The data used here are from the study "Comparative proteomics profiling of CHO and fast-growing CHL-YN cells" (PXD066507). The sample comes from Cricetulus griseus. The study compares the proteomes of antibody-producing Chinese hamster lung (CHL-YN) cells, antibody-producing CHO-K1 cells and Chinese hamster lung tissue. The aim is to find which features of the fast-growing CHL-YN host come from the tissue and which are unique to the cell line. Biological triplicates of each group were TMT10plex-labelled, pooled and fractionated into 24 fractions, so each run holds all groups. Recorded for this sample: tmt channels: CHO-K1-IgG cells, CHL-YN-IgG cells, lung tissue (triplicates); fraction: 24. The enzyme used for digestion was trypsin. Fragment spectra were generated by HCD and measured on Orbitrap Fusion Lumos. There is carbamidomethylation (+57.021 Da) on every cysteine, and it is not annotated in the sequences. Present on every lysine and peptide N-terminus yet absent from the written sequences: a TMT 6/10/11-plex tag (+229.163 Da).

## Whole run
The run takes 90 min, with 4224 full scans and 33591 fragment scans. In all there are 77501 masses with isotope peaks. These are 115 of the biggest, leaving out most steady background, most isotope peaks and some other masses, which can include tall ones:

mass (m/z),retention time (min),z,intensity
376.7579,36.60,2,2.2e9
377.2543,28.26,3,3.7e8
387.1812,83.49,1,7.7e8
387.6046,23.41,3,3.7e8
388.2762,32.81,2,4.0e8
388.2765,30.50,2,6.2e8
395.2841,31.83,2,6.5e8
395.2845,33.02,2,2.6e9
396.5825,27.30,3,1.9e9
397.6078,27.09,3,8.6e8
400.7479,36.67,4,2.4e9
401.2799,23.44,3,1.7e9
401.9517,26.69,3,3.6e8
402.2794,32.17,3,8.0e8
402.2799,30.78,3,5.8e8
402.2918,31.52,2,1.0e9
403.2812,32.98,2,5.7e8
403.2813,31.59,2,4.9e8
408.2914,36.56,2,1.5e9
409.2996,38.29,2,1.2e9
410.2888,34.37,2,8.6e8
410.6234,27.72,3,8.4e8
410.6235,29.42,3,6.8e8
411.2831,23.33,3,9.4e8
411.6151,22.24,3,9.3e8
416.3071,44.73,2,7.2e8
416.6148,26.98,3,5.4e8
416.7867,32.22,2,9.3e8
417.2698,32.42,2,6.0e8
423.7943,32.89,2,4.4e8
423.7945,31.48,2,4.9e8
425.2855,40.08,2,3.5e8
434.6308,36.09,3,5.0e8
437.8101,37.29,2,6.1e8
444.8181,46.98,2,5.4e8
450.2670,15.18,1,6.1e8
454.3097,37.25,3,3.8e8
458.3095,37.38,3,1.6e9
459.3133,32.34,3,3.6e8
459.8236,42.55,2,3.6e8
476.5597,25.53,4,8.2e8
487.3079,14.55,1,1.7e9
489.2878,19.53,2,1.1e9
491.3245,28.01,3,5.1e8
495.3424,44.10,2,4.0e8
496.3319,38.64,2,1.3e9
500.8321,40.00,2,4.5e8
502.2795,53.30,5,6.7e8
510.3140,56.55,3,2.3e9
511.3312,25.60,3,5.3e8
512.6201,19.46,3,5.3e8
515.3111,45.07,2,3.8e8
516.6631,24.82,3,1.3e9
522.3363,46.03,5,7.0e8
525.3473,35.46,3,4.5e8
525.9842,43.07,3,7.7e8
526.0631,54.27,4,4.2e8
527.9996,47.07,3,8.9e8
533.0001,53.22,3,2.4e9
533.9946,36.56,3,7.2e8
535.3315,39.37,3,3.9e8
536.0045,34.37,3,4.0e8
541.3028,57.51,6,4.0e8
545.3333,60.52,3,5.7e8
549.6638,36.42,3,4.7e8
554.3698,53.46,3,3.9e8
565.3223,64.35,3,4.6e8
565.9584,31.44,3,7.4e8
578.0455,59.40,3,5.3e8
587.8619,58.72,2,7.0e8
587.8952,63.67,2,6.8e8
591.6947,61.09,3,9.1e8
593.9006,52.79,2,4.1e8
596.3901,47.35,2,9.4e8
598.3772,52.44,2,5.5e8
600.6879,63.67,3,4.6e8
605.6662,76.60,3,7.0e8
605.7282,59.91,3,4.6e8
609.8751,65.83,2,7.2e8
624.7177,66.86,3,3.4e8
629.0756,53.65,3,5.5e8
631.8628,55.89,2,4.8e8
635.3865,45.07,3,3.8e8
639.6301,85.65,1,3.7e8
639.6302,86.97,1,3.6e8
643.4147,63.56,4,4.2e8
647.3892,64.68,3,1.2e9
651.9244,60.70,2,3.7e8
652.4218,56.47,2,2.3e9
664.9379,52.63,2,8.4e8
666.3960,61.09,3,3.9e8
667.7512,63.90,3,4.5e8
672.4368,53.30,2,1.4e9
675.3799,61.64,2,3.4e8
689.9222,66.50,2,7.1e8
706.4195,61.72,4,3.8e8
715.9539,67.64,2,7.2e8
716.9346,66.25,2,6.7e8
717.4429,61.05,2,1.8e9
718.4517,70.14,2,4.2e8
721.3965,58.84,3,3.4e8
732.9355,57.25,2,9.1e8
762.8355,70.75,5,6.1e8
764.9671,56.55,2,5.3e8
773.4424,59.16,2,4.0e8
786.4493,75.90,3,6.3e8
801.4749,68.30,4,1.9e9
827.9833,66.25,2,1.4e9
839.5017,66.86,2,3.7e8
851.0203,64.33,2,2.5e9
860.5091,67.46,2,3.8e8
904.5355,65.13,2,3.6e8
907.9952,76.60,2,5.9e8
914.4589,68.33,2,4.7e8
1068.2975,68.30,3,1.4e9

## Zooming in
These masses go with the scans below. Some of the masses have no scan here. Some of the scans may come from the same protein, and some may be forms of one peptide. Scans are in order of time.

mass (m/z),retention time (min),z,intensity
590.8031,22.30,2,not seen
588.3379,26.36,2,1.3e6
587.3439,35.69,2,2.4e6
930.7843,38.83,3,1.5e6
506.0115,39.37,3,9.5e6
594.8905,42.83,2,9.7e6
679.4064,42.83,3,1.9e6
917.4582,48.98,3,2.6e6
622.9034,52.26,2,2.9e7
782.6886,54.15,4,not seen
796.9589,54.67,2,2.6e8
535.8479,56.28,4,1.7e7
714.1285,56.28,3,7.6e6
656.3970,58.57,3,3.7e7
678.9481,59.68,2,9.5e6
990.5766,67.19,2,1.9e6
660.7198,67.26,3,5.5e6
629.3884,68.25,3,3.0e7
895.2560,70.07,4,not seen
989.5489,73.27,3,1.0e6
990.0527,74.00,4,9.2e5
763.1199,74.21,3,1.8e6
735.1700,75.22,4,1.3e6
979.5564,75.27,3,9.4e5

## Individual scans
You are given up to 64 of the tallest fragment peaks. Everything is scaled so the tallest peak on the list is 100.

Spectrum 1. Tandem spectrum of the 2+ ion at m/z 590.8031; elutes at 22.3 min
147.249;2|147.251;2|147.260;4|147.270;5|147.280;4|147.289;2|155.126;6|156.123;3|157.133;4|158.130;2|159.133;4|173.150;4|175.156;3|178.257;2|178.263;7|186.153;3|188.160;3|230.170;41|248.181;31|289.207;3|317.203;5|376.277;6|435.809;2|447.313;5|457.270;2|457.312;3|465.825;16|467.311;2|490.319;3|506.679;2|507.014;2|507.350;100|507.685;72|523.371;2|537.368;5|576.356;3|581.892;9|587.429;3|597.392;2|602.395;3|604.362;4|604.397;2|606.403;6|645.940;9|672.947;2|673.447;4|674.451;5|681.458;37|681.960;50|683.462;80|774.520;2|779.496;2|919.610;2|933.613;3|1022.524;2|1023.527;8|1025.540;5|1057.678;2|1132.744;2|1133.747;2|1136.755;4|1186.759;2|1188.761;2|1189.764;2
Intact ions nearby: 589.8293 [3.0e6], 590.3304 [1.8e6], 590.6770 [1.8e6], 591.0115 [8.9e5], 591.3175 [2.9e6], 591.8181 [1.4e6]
Proposed sequence: unknown

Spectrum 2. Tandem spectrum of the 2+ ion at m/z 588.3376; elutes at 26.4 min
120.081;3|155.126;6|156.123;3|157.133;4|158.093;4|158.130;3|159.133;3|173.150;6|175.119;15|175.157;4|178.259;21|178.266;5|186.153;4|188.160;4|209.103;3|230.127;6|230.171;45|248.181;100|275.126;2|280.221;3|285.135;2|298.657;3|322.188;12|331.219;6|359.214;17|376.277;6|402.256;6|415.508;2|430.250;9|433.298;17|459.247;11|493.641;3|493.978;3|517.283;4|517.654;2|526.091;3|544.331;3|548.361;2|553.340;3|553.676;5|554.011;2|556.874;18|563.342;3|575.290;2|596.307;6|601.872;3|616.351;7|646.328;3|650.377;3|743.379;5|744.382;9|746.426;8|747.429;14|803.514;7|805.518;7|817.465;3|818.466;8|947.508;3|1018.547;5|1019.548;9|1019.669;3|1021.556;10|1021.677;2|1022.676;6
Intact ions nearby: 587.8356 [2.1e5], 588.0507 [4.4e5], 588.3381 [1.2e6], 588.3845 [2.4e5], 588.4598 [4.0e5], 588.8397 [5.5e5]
Proposed sequence: EAPTDGK (probable)
Explained peaks:
ion	m/z
tag ion	230.171
a1	331.219
b1	359.214
y1	376.277
a2	402.256
b2	430.250
y2	433.298
b5	743.379
y5	746.426
y6	817.465

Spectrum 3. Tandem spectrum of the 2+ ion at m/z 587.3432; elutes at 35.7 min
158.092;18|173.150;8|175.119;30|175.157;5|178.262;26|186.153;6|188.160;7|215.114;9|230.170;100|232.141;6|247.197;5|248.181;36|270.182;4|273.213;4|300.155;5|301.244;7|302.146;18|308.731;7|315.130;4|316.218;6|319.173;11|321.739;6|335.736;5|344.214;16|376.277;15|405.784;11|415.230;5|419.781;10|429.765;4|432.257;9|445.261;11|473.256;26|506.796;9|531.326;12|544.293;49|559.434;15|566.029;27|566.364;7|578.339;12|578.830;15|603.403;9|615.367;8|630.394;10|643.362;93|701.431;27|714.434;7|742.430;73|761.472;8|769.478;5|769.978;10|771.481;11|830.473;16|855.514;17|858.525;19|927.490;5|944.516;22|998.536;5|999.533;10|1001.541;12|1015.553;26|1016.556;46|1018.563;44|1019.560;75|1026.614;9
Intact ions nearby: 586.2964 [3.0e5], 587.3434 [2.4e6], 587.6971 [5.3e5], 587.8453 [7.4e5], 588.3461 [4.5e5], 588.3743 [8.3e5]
Proposed sequence: NEAVVISGR (confident)
Explained peaks:
ion	m/z
y1-NH3	158.092
y1	175.119
y2-NH3	215.114
tag ion	230.170
y2	232.141
AVV internal	270.182
EAV internal	300.155
y3-NH3	302.146
a1	316.218
y3	319.173
b1	344.214
y4-NH3	415.230
y4	432.257
a2	445.261
b2	473.256
y5	531.326
b3	544.293
precursor-H2O++	578.339
precursor-NH3++	578.830
a4	615.367
y6	630.394
b4	643.362
y7	701.431
a5	714.434
b5	742.430
y8	830.473
b6	855.514

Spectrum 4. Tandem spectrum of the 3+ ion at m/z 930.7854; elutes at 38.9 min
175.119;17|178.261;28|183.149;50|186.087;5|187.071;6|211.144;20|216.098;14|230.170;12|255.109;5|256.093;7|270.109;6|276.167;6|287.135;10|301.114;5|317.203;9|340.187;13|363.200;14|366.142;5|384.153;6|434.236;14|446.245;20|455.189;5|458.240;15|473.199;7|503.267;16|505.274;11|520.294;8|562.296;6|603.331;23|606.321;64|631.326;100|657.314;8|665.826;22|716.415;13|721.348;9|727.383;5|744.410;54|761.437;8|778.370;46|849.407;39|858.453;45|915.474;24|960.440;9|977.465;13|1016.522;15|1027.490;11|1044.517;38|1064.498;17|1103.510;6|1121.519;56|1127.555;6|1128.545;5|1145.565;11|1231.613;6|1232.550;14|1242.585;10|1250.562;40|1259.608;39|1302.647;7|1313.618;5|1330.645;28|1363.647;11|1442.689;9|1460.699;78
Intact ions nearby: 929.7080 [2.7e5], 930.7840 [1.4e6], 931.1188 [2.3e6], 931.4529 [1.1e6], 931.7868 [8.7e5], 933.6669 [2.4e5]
Proposed sequence: SEGQLNGETNAPIEGSQAGDTAASTR (confident)
Explained peaks:
ion	m/z
y1	175.119
PI-CO internal	183.149
GQ internal	186.087
EG internal	187.071
PI internal	211.144
TN internal	216.098
tag ion	230.170
y2	276.167
TNA internal	287.135
NGE internal	301.114
b1	317.203
PIE internal	340.187
y3	363.200
y4	434.236
b2	446.245
b3	503.267
y5	505.274
a4	603.331
y6	606.321
b4	631.326
a5	716.415
y7	721.348
b5-NH3	727.383
b5	744.410
y8	778.370
y9	849.407
b6	858.453
b7	915.474
y10-NH3	960.440
y10	977.465
a8	1016.522
b8-NH3	1027.490
b8	1044.517
y11	1064.498
y12-H2O	1103.510
y12	1121.519
b9-H2O	1127.555
b9-NH3	1128.545
b9	1145.565
a10	1231.613
y13-H2O	1232.550
b10-NH3	1242.585
y13	1250.562
b10	1259.608
a11	1302.647
b11-NH3	1313.618
b11	1330.645
y14	1363.647
y15-H2O	1442.689
y15	1460.699

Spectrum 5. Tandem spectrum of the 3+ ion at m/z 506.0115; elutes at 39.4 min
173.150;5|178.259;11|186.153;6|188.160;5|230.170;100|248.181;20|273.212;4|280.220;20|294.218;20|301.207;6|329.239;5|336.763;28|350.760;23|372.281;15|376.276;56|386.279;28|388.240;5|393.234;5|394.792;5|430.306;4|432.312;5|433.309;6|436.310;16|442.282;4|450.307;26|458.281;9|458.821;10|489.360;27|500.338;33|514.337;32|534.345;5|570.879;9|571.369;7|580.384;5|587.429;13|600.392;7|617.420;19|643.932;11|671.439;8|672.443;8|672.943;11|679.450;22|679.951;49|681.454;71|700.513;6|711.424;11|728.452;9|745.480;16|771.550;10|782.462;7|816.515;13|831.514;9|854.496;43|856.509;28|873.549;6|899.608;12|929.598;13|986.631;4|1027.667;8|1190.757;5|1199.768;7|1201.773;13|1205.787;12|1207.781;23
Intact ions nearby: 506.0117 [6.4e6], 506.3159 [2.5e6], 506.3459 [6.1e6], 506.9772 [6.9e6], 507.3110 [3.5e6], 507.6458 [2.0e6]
Proposed sequence: KLAQQIK (confident)
Explained peaks:
ion	m/z
tag ion	230.170
b1++	294.218
b2++	350.760
y1	376.276
b3++	386.279
b4++	450.307
y2	489.360
precursor-NH3+++	500.338
b5++	514.337
b6++	570.879
b1	587.429
y3-NH3	600.392
y3	617.420
b2	700.513
y4-NH3	728.452
y4	745.480
b3	771.550
y5	816.515
b4	899.608
y6	929.598
b5	1027.667

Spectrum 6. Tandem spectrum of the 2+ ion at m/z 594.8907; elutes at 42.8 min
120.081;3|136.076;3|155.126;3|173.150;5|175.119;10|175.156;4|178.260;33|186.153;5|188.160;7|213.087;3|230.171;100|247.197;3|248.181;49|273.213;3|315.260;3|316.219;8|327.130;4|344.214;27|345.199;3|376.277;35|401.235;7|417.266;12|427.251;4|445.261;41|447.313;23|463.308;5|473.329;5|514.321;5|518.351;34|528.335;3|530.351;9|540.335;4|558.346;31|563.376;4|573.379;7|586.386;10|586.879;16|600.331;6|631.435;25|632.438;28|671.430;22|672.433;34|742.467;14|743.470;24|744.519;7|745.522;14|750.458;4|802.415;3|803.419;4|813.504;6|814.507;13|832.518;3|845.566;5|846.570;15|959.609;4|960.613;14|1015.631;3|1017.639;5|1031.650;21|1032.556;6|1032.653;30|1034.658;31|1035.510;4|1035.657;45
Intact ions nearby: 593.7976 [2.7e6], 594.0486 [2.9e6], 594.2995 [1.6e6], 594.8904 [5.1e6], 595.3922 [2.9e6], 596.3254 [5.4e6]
Proposed sequence: NTIIAAK (confident)
Explained peaks:
ion	m/z
tag ion	230.171
y4++	316.219
b1	344.214
y1	376.277
a2	417.266
b2-H2O	427.251
b2	445.261
y2	447.313
y3	518.351
a3	530.351
b3-H2O	540.335
b3	558.346
y4	631.435
b4	671.430
b5	742.467
y5	744.519
b6	813.504
y6	845.566

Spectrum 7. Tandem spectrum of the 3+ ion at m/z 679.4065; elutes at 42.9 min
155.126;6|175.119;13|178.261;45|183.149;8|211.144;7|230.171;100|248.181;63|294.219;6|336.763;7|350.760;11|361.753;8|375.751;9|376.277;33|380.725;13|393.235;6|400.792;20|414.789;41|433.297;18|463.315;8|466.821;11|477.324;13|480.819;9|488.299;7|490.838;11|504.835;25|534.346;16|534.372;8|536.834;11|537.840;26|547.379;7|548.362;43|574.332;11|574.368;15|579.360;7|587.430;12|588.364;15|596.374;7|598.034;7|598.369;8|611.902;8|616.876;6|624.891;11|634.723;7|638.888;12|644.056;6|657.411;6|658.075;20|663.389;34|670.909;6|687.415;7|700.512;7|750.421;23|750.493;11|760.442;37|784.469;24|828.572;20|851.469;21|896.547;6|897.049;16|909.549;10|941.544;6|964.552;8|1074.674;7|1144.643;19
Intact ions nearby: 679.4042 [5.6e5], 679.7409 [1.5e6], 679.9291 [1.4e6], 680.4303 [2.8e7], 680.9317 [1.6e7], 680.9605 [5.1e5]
Proposed sequence: KLQPM[Oxidation]ITSETGK (confident)
Explained peaks:
ion	m/z
tag ion	230.171
b1++	294.219
b2++	350.760
y1	376.277
b3++	414.789
y2	433.297
b4++	463.315
y3	534.346
b5++	536.834
b1	587.430
precursor-CH4SO+++	658.075
y4	663.389
b8++	687.415
b2	700.512
y5	750.421
b3	828.572
y6	851.469
y7	964.552
y9-CH4SO	1144.643

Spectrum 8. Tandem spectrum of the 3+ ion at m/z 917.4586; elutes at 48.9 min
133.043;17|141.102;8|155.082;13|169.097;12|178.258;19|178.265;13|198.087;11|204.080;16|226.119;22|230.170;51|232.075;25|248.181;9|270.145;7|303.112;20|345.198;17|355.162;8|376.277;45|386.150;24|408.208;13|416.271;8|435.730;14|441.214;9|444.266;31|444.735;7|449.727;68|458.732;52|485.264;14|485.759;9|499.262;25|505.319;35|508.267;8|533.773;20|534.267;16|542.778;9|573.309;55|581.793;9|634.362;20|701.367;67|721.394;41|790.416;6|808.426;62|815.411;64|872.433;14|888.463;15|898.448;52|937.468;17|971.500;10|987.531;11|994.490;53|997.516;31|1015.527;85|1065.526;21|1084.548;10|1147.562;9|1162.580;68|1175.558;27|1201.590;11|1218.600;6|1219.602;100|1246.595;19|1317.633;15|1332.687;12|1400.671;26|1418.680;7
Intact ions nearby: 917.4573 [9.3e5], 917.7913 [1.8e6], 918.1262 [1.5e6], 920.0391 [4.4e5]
Proposed sequence: DVEQNTVCAATIGPAGESSEEK (confident)
Explained peaks:
ion	m/z
imm(C(cam))	133.043
PA-CO internal	141.102
GP internal	155.082
PA internal	169.097
CA-CO internal	204.080
GPA internal	226.119
tag ion	230.170
CA internal	232.075
CAA internal	303.112
b1	345.198
PAGE internal	355.162
y1	376.277
a2	416.271
b2	444.266
y2	505.319
b3	573.309
y9++	581.793
y3	634.362
b4	701.367
y4	721.394
y5-H2O	790.416
y5	808.426
b5	815.411
b6-H2O	898.448
y6	937.468
a7	987.531
y7	994.490
b7-H2O	997.516
b7	1015.527
y8	1065.526
a8	1147.562
y9	1162.580
b8	1175.558
y10-H2O	1201.590
a9	1218.600
y10	1219.602
b9	1246.595
b10	1317.633
y11	1332.687
b11-H2O	1400.671
b11	1418.680

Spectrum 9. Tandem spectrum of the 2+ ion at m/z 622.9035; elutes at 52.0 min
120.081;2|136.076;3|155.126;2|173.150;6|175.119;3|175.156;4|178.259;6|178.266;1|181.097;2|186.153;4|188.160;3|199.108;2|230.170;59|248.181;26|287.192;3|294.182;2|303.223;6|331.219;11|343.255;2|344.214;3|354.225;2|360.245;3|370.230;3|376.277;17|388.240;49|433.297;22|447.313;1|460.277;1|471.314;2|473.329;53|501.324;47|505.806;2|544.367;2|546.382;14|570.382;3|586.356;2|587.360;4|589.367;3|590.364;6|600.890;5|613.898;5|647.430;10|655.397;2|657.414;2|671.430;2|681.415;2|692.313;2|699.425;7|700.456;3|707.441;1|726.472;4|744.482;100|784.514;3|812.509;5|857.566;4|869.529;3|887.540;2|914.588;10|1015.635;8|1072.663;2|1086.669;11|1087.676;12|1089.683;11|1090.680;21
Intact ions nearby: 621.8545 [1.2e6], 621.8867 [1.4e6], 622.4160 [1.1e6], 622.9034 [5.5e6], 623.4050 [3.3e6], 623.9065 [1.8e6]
Proposed sequence: TGIPTLGK (confident)
Explained peaks:
ion	m/z
PT-H2O internal	181.097
PT internal	199.108
tag ion	230.170
a1	303.223
b1	331.219
a2	360.245
b2-H2O	370.230
y1	376.277
b2	388.240
y2	433.297
a3	473.329
b3	501.324
y3	546.382
precursor-H2O++	613.898
y4	647.430
a5	671.430
b5-H2O	681.415
b5	699.425
y5-H2O	726.472
y5	744.482
a6	784.514
b6	812.509
y6	857.566
b7	869.529
y7	914.588

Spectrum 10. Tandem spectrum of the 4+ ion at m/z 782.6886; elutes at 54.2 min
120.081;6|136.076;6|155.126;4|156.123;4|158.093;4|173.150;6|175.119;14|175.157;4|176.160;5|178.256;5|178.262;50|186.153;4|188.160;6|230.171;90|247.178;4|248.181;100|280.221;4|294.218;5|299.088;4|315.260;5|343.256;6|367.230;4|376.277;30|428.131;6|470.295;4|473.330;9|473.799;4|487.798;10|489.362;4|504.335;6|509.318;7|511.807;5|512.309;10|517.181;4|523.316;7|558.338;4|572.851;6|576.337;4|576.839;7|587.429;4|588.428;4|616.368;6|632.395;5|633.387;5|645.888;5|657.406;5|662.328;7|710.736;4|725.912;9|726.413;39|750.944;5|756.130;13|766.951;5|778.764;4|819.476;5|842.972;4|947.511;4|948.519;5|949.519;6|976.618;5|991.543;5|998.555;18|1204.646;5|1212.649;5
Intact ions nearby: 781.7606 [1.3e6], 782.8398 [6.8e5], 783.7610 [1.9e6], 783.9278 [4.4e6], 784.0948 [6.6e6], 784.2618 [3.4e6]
Proposed sequence: KICNAVSPDKDVDGFHVINVGR (confident)
Explained peaks:
ion	m/z
imm(F)	120.081
y1-NH3	158.093
y1	175.119
tag ion	230.171
b1++	294.218
b4++	487.798
b5++	523.316
y5	558.338
b6++	572.851
b1	587.429
b7++	616.368
y6	657.406
b13+++	710.736
b15+++	778.764
y13++	842.972
y9	998.555
y11	1212.649

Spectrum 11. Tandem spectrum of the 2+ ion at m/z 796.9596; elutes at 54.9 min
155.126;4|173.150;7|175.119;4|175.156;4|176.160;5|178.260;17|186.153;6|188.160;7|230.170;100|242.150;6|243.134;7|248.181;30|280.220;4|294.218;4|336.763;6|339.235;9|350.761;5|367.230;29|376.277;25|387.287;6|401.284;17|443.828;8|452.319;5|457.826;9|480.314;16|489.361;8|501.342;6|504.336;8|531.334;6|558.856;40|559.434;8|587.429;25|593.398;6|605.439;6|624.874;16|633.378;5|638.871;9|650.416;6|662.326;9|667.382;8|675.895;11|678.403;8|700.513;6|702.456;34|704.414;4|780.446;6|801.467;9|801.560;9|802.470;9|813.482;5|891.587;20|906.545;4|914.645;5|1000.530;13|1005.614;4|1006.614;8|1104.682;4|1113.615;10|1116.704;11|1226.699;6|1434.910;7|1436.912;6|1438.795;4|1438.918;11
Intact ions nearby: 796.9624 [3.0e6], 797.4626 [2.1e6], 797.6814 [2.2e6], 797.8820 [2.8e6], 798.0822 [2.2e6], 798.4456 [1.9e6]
Proposed sequence: HIIGYFEQK (probable)
Explained peaks:
ion	m/z
tag ion	230.170
a1	339.235
b1	367.230
y1	376.277
a2	452.319
b2	480.314
y2	504.336
b3	593.398
y3	633.378
b4	650.416
y4	780.446
b5	813.482
y6	1000.530
y7	1113.615
y8	1226.699

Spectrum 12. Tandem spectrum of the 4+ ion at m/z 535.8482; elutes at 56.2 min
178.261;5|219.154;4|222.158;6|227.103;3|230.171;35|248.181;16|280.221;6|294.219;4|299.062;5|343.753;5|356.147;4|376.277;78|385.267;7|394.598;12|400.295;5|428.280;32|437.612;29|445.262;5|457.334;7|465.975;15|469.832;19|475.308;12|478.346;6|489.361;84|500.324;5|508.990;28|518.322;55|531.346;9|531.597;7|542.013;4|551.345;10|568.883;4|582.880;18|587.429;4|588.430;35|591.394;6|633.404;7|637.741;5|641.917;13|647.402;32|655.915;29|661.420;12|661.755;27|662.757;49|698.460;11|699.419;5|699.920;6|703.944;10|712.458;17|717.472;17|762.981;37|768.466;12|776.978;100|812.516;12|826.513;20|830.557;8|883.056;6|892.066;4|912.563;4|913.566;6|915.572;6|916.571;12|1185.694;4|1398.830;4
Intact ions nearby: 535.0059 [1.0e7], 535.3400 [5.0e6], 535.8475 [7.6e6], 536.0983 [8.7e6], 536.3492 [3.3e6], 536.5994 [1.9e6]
Proposed sequence: KVLRPEELEVLK (confident)
Explained peaks:
ion	m/z
PE internal	227.103
tag ion	230.171
b1++	294.219
b2++	343.753
PEE internal	356.147
y1	376.277
b6+++	394.598
b3++	400.295
b7+++	437.612
b4-NH3++	469.832
b8+++	475.308
b4++	478.346
y2	489.361
b9+++	518.322
precursor-H2O++++	531.346
precursor-NH3++++	531.597
b10+++	551.345
b6-NH3++	582.880
b1	587.429
y3	588.430
b6++	591.394
b7-NH3++	647.402
b7++	655.915
b8-NH3++	703.944
b8++	712.458
y4	717.472
b9-NH3++	768.466
b9++	776.978
b10++	826.513
y5	830.557
b11++	883.056
y8	1185.694

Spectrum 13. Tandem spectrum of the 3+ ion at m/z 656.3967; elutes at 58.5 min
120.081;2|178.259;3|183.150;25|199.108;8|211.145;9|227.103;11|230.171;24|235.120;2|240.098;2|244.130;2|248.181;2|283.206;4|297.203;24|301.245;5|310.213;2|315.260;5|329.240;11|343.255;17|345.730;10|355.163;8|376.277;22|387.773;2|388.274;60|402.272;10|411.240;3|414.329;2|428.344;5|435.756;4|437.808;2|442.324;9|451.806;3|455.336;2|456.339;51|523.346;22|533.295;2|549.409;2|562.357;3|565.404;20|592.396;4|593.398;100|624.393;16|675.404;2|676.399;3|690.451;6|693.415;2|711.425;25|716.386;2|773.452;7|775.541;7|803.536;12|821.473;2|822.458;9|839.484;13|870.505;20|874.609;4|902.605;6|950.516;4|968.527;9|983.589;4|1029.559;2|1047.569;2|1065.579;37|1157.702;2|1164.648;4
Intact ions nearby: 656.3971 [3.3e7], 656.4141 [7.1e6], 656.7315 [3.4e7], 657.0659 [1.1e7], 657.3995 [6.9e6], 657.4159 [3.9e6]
Proposed sequence: LLHPIVPEQSTFK (confident)
Explained peaks:
ion	m/z
imm(F)	120.081
PI-CO internal	183.150
PE-CO internal	199.108
PI internal	211.145
PE internal	227.103
tag ion	230.171
HP internal	235.120
b3++	297.203
PIV internal	310.213
a1	315.260
b1	343.255
b4++	345.730
PEQ internal	355.163
y1	376.277
b5++	402.272
y5-H2O++	411.240
a2	428.344
b6++	451.806
b2	456.339
y2	523.346
y7++	533.295
a3	565.404
b3	593.398
y3	624.393
b4	690.451
y4-H2O	693.415
y4	711.425
a5	775.541
b5	803.536
y5-H2O	821.473
y5-NH3	822.458
y5	839.484
a6	874.609
b6	902.605
y6-H2O	950.516
y6	968.527
y7-H2O	1047.569
y7	1065.579
y8	1164.648
Probably co-isolated: VLPPNWK (2+, m/z 656.41): b2 442.324, y2 562.357, y3 676.399, y4 773.452, y5 870.505, y6 983.589

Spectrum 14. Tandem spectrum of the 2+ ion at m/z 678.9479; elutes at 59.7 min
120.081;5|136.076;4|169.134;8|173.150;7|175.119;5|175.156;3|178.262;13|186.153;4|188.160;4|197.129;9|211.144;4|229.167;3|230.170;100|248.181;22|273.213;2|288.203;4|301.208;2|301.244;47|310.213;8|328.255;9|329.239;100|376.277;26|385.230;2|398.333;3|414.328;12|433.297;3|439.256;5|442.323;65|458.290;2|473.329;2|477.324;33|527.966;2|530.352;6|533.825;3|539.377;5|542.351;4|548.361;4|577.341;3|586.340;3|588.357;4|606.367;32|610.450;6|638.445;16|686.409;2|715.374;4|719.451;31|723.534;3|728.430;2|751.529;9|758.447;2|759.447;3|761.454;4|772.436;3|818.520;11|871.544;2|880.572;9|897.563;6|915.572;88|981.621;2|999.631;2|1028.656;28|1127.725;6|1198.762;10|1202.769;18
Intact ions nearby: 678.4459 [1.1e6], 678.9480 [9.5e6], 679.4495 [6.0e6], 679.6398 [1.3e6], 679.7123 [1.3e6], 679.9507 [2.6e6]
Proposed sequence: VLPVIETK (confident)
Explained peaks:
ion	m/z
PV-CO internal	169.134
PV internal	197.129
LP internal	211.144
tag ion	230.170
a1	301.244
LPV internal	310.213
b1	329.239
y1	376.277
a2	414.328
PVIE internal	439.256
b2	442.323
y6++	458.290
y2	477.324
b3	539.377
y3-H2O	588.357
y3	606.367
a4	610.450
b4	638.445
y4	719.451
a5	723.534
b5	751.529
y5	818.520
b6	880.572
y6-H2O	897.563
y6	915.572
b7	981.621
y7	1028.656

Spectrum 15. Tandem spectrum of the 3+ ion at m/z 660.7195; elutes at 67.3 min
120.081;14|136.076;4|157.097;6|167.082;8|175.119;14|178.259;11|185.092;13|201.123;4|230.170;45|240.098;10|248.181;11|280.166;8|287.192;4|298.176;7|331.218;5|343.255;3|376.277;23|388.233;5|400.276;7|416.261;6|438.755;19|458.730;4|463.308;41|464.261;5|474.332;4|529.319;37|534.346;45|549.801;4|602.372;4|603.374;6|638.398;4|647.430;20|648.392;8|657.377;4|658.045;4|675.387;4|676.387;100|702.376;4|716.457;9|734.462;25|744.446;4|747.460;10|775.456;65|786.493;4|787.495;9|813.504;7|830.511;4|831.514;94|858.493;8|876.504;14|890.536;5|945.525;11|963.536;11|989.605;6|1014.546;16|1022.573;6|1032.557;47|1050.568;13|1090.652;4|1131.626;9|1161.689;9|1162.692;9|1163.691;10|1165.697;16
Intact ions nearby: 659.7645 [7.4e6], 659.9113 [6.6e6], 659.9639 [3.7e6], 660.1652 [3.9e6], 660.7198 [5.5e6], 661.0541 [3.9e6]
Proposed sequence: GLEFVTSSVPSLASK (confident)
Explained peaks:
ion	m/z
imm(F)	120.081
PS-CO internal	157.097
PS-H2O internal	167.082
PS internal	185.092
VT internal	201.123
tag ion	230.170
PSL-H2O internal	280.166
b1	287.192
PSL internal	298.176
y1	376.277
b2	400.276
y6++	416.261
y2	463.308
b3	529.319
y3	534.346
y4	647.430
a4	648.392
b4	676.387
y5-H2O	716.457
y5	734.462
a5	747.460
b5	775.456
y6-H2O	813.504
y6	831.514
b6-H2O	858.493
b6	876.504
b7-H2O	945.525
b7	963.536
a8	1022.573
b8-H2O	1032.557
b8	1050.568
b9-H2O	1131.626

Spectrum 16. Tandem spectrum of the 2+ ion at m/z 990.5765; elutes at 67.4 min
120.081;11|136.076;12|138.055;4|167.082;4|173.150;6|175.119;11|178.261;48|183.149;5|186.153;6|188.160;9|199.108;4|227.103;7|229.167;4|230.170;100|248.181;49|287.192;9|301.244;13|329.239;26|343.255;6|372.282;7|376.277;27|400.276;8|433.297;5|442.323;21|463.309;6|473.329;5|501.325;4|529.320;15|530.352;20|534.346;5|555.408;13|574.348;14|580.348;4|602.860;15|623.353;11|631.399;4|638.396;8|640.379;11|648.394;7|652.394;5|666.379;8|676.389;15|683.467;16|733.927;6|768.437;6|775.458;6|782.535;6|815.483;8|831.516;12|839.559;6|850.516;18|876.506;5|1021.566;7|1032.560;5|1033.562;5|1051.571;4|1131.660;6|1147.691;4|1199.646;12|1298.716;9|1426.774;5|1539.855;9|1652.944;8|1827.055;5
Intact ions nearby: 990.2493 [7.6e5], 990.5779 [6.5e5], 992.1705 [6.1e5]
Same neutral mass as scan 15, in a different charge state and at about the same time. Shared peaks include that scan's b3, b4, b5, b6, y1, y2, y3 and y6.
Proposed sequence: GLEFVTSSVPSLASK (confident)
Explained peaks:
ion	m/z
imm(F)	120.081
tag ion	230.170
b1	287.192
a2	372.282
y1	376.277
b2	400.276
y2	463.309
a3	501.325
b3	529.320
y3	534.346
a4	648.394
b4	676.389
b5	775.458
y6	831.516
b6	876.506
b8-H2O	1032.560
b8-H2O M+1	1033.562

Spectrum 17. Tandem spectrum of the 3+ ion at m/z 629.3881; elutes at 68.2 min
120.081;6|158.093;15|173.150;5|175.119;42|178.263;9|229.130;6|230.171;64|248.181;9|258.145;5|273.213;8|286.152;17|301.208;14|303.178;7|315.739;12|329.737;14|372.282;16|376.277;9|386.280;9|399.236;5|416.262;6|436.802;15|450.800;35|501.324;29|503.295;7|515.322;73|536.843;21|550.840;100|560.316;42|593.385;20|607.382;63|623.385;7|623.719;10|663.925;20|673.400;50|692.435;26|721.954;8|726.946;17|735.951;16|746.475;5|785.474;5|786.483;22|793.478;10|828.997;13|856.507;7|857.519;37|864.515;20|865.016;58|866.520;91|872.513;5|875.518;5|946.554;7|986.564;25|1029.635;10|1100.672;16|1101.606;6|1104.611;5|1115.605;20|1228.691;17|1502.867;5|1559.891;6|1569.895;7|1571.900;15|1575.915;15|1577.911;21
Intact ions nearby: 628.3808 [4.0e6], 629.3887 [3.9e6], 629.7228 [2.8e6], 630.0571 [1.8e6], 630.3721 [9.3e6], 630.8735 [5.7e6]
Proposed sequence: AKLEEAILGSIGAR (confident)
Explained peaks:
ion	m/z
y1-NH3	158.093
y1	175.119
y2-NH3	229.130
tag ion	230.171
LGS internal	258.145
a1	273.213
y3-NH3	286.152
b1	301.208
y3	303.178
b2++	329.737
b3++	386.280
y4-NH3	399.236
y4	416.262
b4++	450.800
y5	503.295
b5++	515.322
b6++	550.840
y6	560.316
b7++	607.382
precursor-H2O+++	623.385
precursor-NH3+++	623.719
b8++	663.925
y7	673.400
b9++	692.435
b10-H2O++	726.946
b10++	735.951
y8	786.483
y13++	793.478
y9	857.519
y10	986.564
b5	1029.635
b6	1100.672
y11	1115.605
y12	1228.691

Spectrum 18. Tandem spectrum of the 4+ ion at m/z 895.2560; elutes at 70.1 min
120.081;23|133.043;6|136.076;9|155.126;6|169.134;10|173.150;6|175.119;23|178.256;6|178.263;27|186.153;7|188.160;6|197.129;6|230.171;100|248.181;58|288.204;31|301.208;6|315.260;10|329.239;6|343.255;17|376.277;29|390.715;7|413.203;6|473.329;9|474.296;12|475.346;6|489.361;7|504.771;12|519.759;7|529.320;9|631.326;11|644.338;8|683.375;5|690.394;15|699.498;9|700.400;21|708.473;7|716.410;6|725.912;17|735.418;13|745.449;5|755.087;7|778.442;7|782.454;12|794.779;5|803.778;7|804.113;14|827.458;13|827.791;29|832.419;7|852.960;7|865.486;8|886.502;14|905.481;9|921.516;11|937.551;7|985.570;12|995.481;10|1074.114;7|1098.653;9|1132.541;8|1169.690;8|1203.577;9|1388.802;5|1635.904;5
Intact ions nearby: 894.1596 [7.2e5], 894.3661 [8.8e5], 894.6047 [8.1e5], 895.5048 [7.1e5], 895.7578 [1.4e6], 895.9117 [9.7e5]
Proposed sequence: LMLGTCPTKEDKEAFAIVSVPVSEIR (probable)
Explained peaks:
ion	m/z
imm(F)	120.081
imm(C(cam))	133.043
y1	175.119
tag ion	230.171
y2	288.204
a1	315.260
b1	343.255
PVSE internal	413.203
b2	474.296
y6-NH3	683.375
y6	700.400
b5	745.449
b15+++	803.778
b15+++ M+1	804.113
b16+++	827.458
b16+++ M+1	827.791
b11++	852.960
y8	886.502
b6	905.481
y15++	937.551
y9	985.570
y10	1098.653
y11	1169.690

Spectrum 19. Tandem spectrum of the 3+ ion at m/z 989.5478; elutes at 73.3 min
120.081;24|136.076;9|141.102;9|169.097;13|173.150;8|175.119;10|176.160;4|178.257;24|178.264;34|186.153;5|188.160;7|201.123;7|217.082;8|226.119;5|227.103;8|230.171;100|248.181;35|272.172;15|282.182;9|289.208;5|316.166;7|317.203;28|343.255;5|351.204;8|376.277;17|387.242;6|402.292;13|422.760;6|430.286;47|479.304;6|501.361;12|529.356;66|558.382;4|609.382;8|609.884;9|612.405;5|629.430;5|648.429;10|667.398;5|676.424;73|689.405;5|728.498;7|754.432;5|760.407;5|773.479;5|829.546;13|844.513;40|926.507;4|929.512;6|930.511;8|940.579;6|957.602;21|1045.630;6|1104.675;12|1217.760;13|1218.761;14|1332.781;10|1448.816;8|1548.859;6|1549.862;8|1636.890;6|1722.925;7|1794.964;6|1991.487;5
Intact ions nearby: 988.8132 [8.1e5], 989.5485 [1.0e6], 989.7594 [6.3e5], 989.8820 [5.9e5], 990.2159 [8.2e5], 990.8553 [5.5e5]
Proposed sequence: SLVFPALSEASSTDDLFQTVKPR (confident)
Explained peaks:
ion	m/z
imm(F)	120.081
PA-CO internal	141.102
PA internal	169.097
y1	175.119
LS internal	201.123
SE internal	217.082
tag ion	230.171
y2	272.172
PAL internal	282.182
a1	289.208
FPA internal	316.166
b1	317.203
a2	402.292
b2	430.286
y6++	479.304
a3	501.361
b3	529.356
TVK internal	558.382
y8++	609.382
y8++ M+1	609.884
y3-NH3	612.405
y3	629.430
a4	648.429
b4	676.424
y4	728.498
b5	773.479
y5	829.546
b6	844.513
y6-NH3	940.579
b7	957.602
y7	1104.675
y8	1217.760
y8 M+1	1218.761
y9	1332.781
y11	1548.859
y11 M+1	1549.862
y13	1722.925

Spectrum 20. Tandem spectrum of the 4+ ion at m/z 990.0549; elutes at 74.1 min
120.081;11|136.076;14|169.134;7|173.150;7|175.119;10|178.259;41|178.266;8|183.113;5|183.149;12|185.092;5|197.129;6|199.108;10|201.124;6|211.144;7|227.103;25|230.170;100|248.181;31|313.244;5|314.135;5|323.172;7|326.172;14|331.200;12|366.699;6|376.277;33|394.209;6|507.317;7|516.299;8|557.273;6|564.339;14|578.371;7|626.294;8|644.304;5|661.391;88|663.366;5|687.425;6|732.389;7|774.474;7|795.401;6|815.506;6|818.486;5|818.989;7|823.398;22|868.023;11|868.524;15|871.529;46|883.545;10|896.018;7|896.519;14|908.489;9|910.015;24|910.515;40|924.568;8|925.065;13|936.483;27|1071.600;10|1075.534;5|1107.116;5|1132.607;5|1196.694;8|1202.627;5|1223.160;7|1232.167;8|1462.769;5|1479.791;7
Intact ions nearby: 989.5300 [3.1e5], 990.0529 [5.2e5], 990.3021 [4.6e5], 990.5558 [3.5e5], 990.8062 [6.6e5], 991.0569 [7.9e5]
Proposed sequence: TGQFCLPVSLEKPPQAYSVLSPEVPLPGMK (probable)
Explained peaks:
ion	m/z
imm(F)	120.081
imm(Y)	136.076
tag ion	230.170
SPE internal	314.135
PPQ internal	323.172
PEV internal	326.172
y4++	331.200
y1	376.277
PPQA internal	394.209
y2	507.317
b3	516.299
PPQAY internal	557.273
y3	564.339
PPQAYS internal	644.304
y4	661.391
b4	663.366
SLEK internal	687.425
y5	774.474
a5	795.401
b5	823.398
y6	871.529
PVSLEK internal	883.545
a6	908.489
b12++	910.015
b12++ M+1	910.515
b6	936.483
b8	1132.607
y9	1196.694
b18-NH3++	1223.160

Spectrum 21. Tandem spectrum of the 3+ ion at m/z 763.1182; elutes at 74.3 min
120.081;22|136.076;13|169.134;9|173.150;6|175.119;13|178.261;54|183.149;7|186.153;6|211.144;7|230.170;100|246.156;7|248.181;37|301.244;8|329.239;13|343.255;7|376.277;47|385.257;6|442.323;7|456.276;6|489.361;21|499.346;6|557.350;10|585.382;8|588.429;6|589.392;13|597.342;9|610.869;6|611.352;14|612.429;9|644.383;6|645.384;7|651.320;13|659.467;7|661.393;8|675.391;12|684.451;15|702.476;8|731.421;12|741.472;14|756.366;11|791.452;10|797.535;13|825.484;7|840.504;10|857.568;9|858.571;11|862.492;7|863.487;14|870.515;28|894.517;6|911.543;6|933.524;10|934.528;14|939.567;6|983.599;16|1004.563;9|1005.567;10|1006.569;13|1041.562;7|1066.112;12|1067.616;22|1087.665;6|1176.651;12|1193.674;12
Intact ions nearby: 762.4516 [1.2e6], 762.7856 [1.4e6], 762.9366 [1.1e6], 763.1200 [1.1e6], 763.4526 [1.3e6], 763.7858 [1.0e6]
Proposed sequence: VLDSFAAAPVPMPTAVLK isolated at M+2 (confident)
Explained peaks:
ion	m/z
imm(F)	120.081
tag ion	230.170
a1	301.244
b1	329.239
y1	376.277
b2	442.323
y2	489.361
b3	557.350
y3	588.429
b4	644.383
b4 M+1	645.384
y4	659.467
b5	791.452
y6	857.568
y6 M+1	858.571
b6	862.492
b7	933.524
b7 M+1	934.528
b8	1004.563
b8 M+1	1005.567
b8 M+2	1006.569

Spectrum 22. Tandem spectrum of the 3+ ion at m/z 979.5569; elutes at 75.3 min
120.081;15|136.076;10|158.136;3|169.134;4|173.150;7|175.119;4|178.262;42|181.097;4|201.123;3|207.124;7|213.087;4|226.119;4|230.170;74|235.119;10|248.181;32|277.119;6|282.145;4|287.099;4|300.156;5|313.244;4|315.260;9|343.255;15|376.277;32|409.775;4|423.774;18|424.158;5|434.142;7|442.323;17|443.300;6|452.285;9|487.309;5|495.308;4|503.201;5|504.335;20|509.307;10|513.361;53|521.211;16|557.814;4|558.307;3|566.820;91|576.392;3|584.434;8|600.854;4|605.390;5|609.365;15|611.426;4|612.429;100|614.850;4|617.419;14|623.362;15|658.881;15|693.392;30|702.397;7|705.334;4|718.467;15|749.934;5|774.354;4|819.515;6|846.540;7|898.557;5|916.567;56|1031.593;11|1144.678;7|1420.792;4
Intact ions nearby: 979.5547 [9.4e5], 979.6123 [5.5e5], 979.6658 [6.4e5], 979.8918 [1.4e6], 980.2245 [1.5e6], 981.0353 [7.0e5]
Proposed sequence: LVAVPHGNDIASLFELDPTTLQK (confident)
Explained peaks:
ion	m/z
imm(F)	120.081
SL internal	201.123
PH-CO internal	207.124
DP internal	213.087
tag ion	230.170
PH internal	235.119
FE internal	277.119
GND internal	287.099
DIA internal	300.156
a1	315.260
b1	343.255
y1	376.277
b6++	423.774
HGND internal	424.158
b2	442.323
b7++	452.285
y2-NH3	487.309
y2	504.335
b8++	509.307
b3	513.361
PHGND internal	521.211
b9-H2O++	557.814
b9-NH3++	558.307
b9++	566.820
a4	584.434
b4	612.429
b10-NH3++	614.850
y3	617.419
b10++	623.362
b11++	658.881
b12-H2O++	693.392
b12++	702.397
y4	718.467
b13-H2O++	749.934
y5	819.515
b6	846.540
y6-H2O	898.557
y6	916.567
y7	1031.593
y8	1144.678
y10	1420.792

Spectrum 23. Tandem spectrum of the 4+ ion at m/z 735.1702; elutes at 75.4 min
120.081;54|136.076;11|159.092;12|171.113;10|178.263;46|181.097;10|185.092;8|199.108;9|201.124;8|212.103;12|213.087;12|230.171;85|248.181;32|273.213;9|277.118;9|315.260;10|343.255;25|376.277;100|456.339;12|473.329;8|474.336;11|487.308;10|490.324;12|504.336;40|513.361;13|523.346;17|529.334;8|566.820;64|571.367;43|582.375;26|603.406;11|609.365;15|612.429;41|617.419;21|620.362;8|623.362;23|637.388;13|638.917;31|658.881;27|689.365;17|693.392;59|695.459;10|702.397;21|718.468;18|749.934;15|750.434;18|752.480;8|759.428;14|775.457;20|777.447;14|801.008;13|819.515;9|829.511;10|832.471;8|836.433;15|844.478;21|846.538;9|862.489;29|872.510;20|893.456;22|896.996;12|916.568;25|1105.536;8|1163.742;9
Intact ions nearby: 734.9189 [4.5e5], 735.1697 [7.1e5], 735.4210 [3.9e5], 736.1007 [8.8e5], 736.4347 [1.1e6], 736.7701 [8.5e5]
Proposed sequence: LVAVPHGNDIASLFELDPTTLQK isolated at M+1 (confident)
Explained peaks:
ion	m/z
imm(F)	120.081
VA internal	171.113
PT-H2O internal	181.097
DP-CO internal	185.092
PT internal	199.108
SL internal	201.124
DP internal	213.087
tag ion	230.171
FE internal	277.118
a1	315.260
b1	343.255
y1	376.277
y2-NH3	487.308
y2	504.336
b3	513.361
b9++	566.820
b4	612.429
y3	617.419
b10++	623.362
b11++	658.881
b12-H2O++	693.392
b12++	702.397
y4	718.468
b13-H2O++	749.934
b13-H2O++ M+1	750.434
y5	819.515
b14++	832.471
b6	846.538
b15++	896.996
y6	916.568

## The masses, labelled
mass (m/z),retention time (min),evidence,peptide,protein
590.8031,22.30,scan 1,unlabelled,-
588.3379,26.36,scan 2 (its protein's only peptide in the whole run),EAPTDGK,Bcar1 (rests on one peptide)
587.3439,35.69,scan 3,NEAVVISGR,Mthfd2
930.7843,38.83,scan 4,SEGQLNGETNAPIEGSQAGDTAASTR,Son
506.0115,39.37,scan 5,KLAQQIK,Mthfd2
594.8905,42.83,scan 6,NTIIAAK,Mthfd2
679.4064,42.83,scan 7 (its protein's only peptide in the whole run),KLQPM[Oxidation]ITSETGK,Inactive tyrosine-protein kinase 7 (A0A061IQG3) (rests on one peptide)
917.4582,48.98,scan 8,DVEQNTVCAATIGPAGESSEEK,Son
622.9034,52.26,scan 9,TGIPTLGK,Mthfd2
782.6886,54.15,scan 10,KICNAVSPDKDVDGFHVINVGR,Mthfd2
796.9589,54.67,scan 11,HIIGYFEQK,Erp44
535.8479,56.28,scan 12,KVLRPEELEVLK,Mthfd2
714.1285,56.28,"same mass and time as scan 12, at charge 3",KVLRPEELEVLK,Mthfd2
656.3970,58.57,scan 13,LLHPIVPEQSTFK,Sugt1
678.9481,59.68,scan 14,VLPVIETK,Son
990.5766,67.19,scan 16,GLEFVTSSVPSLASK,Son
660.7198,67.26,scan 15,GLEFVTSSVPSLASK,Son
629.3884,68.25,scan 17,AKLEEAILGSIGAR,Dock7
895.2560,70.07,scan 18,LMLGTCPTKEDKEAFAIVSVPVSEIR,"Inositol 1,4,5-trisphosphate receptor (A0A8C2LFY5)"
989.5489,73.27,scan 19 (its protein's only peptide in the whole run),SLVFPALSEASSTDDLFQTVKPR,Washc2 (rests on one peptide)
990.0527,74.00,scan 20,TGQFCLPVSLEKPPQAYSVLSPEVPLPGMK,Dock7
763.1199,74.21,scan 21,VLDSFAAAPVPMPTAVLK isolated at M+2,Son
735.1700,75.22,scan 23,LVAVPHGNDIASLFELDPTTLQK isolated at M+1,"Inositol 1,4,5-trisphosphate receptor (A0A8C2LFY5)"
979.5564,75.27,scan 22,LVAVPHGNDIASLFELDPTTLQK,"Inositol 1,4,5-trisphosphate receptor (A0A8C2LFY5)"

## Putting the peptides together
- Scans 3, 5, 6, 9, 10 and 12: 6 peptides of Bifunctional methylenetetrahydrofolate dehydrogenase/cyclohydrolase, mitochondrial (Mthfd2, G3I4A7). These scans cover residues 35-50, 143-164, 187-194 and 323-341 of its 350 residues.
- Scans 4, 8, 14, 15, 16 and 21: 5 peptides of Protein SON isoform X2 (Son, A0A9J7JPR0). These scans cover residues 29-54, 240-257, 1569-1598 and 1634-1648 of its 2480 residues.
- Scans 17 and 20: 2 peptides of Dedicator of cytokinesis 7 (Dock7, A0A8C2MF64). These scans cover residues 682-711 and 1393-1406 of its 2130 residues.
- Scans 18, 22 and 23: 2 peptides of Inositol 1,4,5-trisphosphate receptor (A0A8C2LFY5). These scans cover residues 356-378 and 417-442 of its 2672 residues.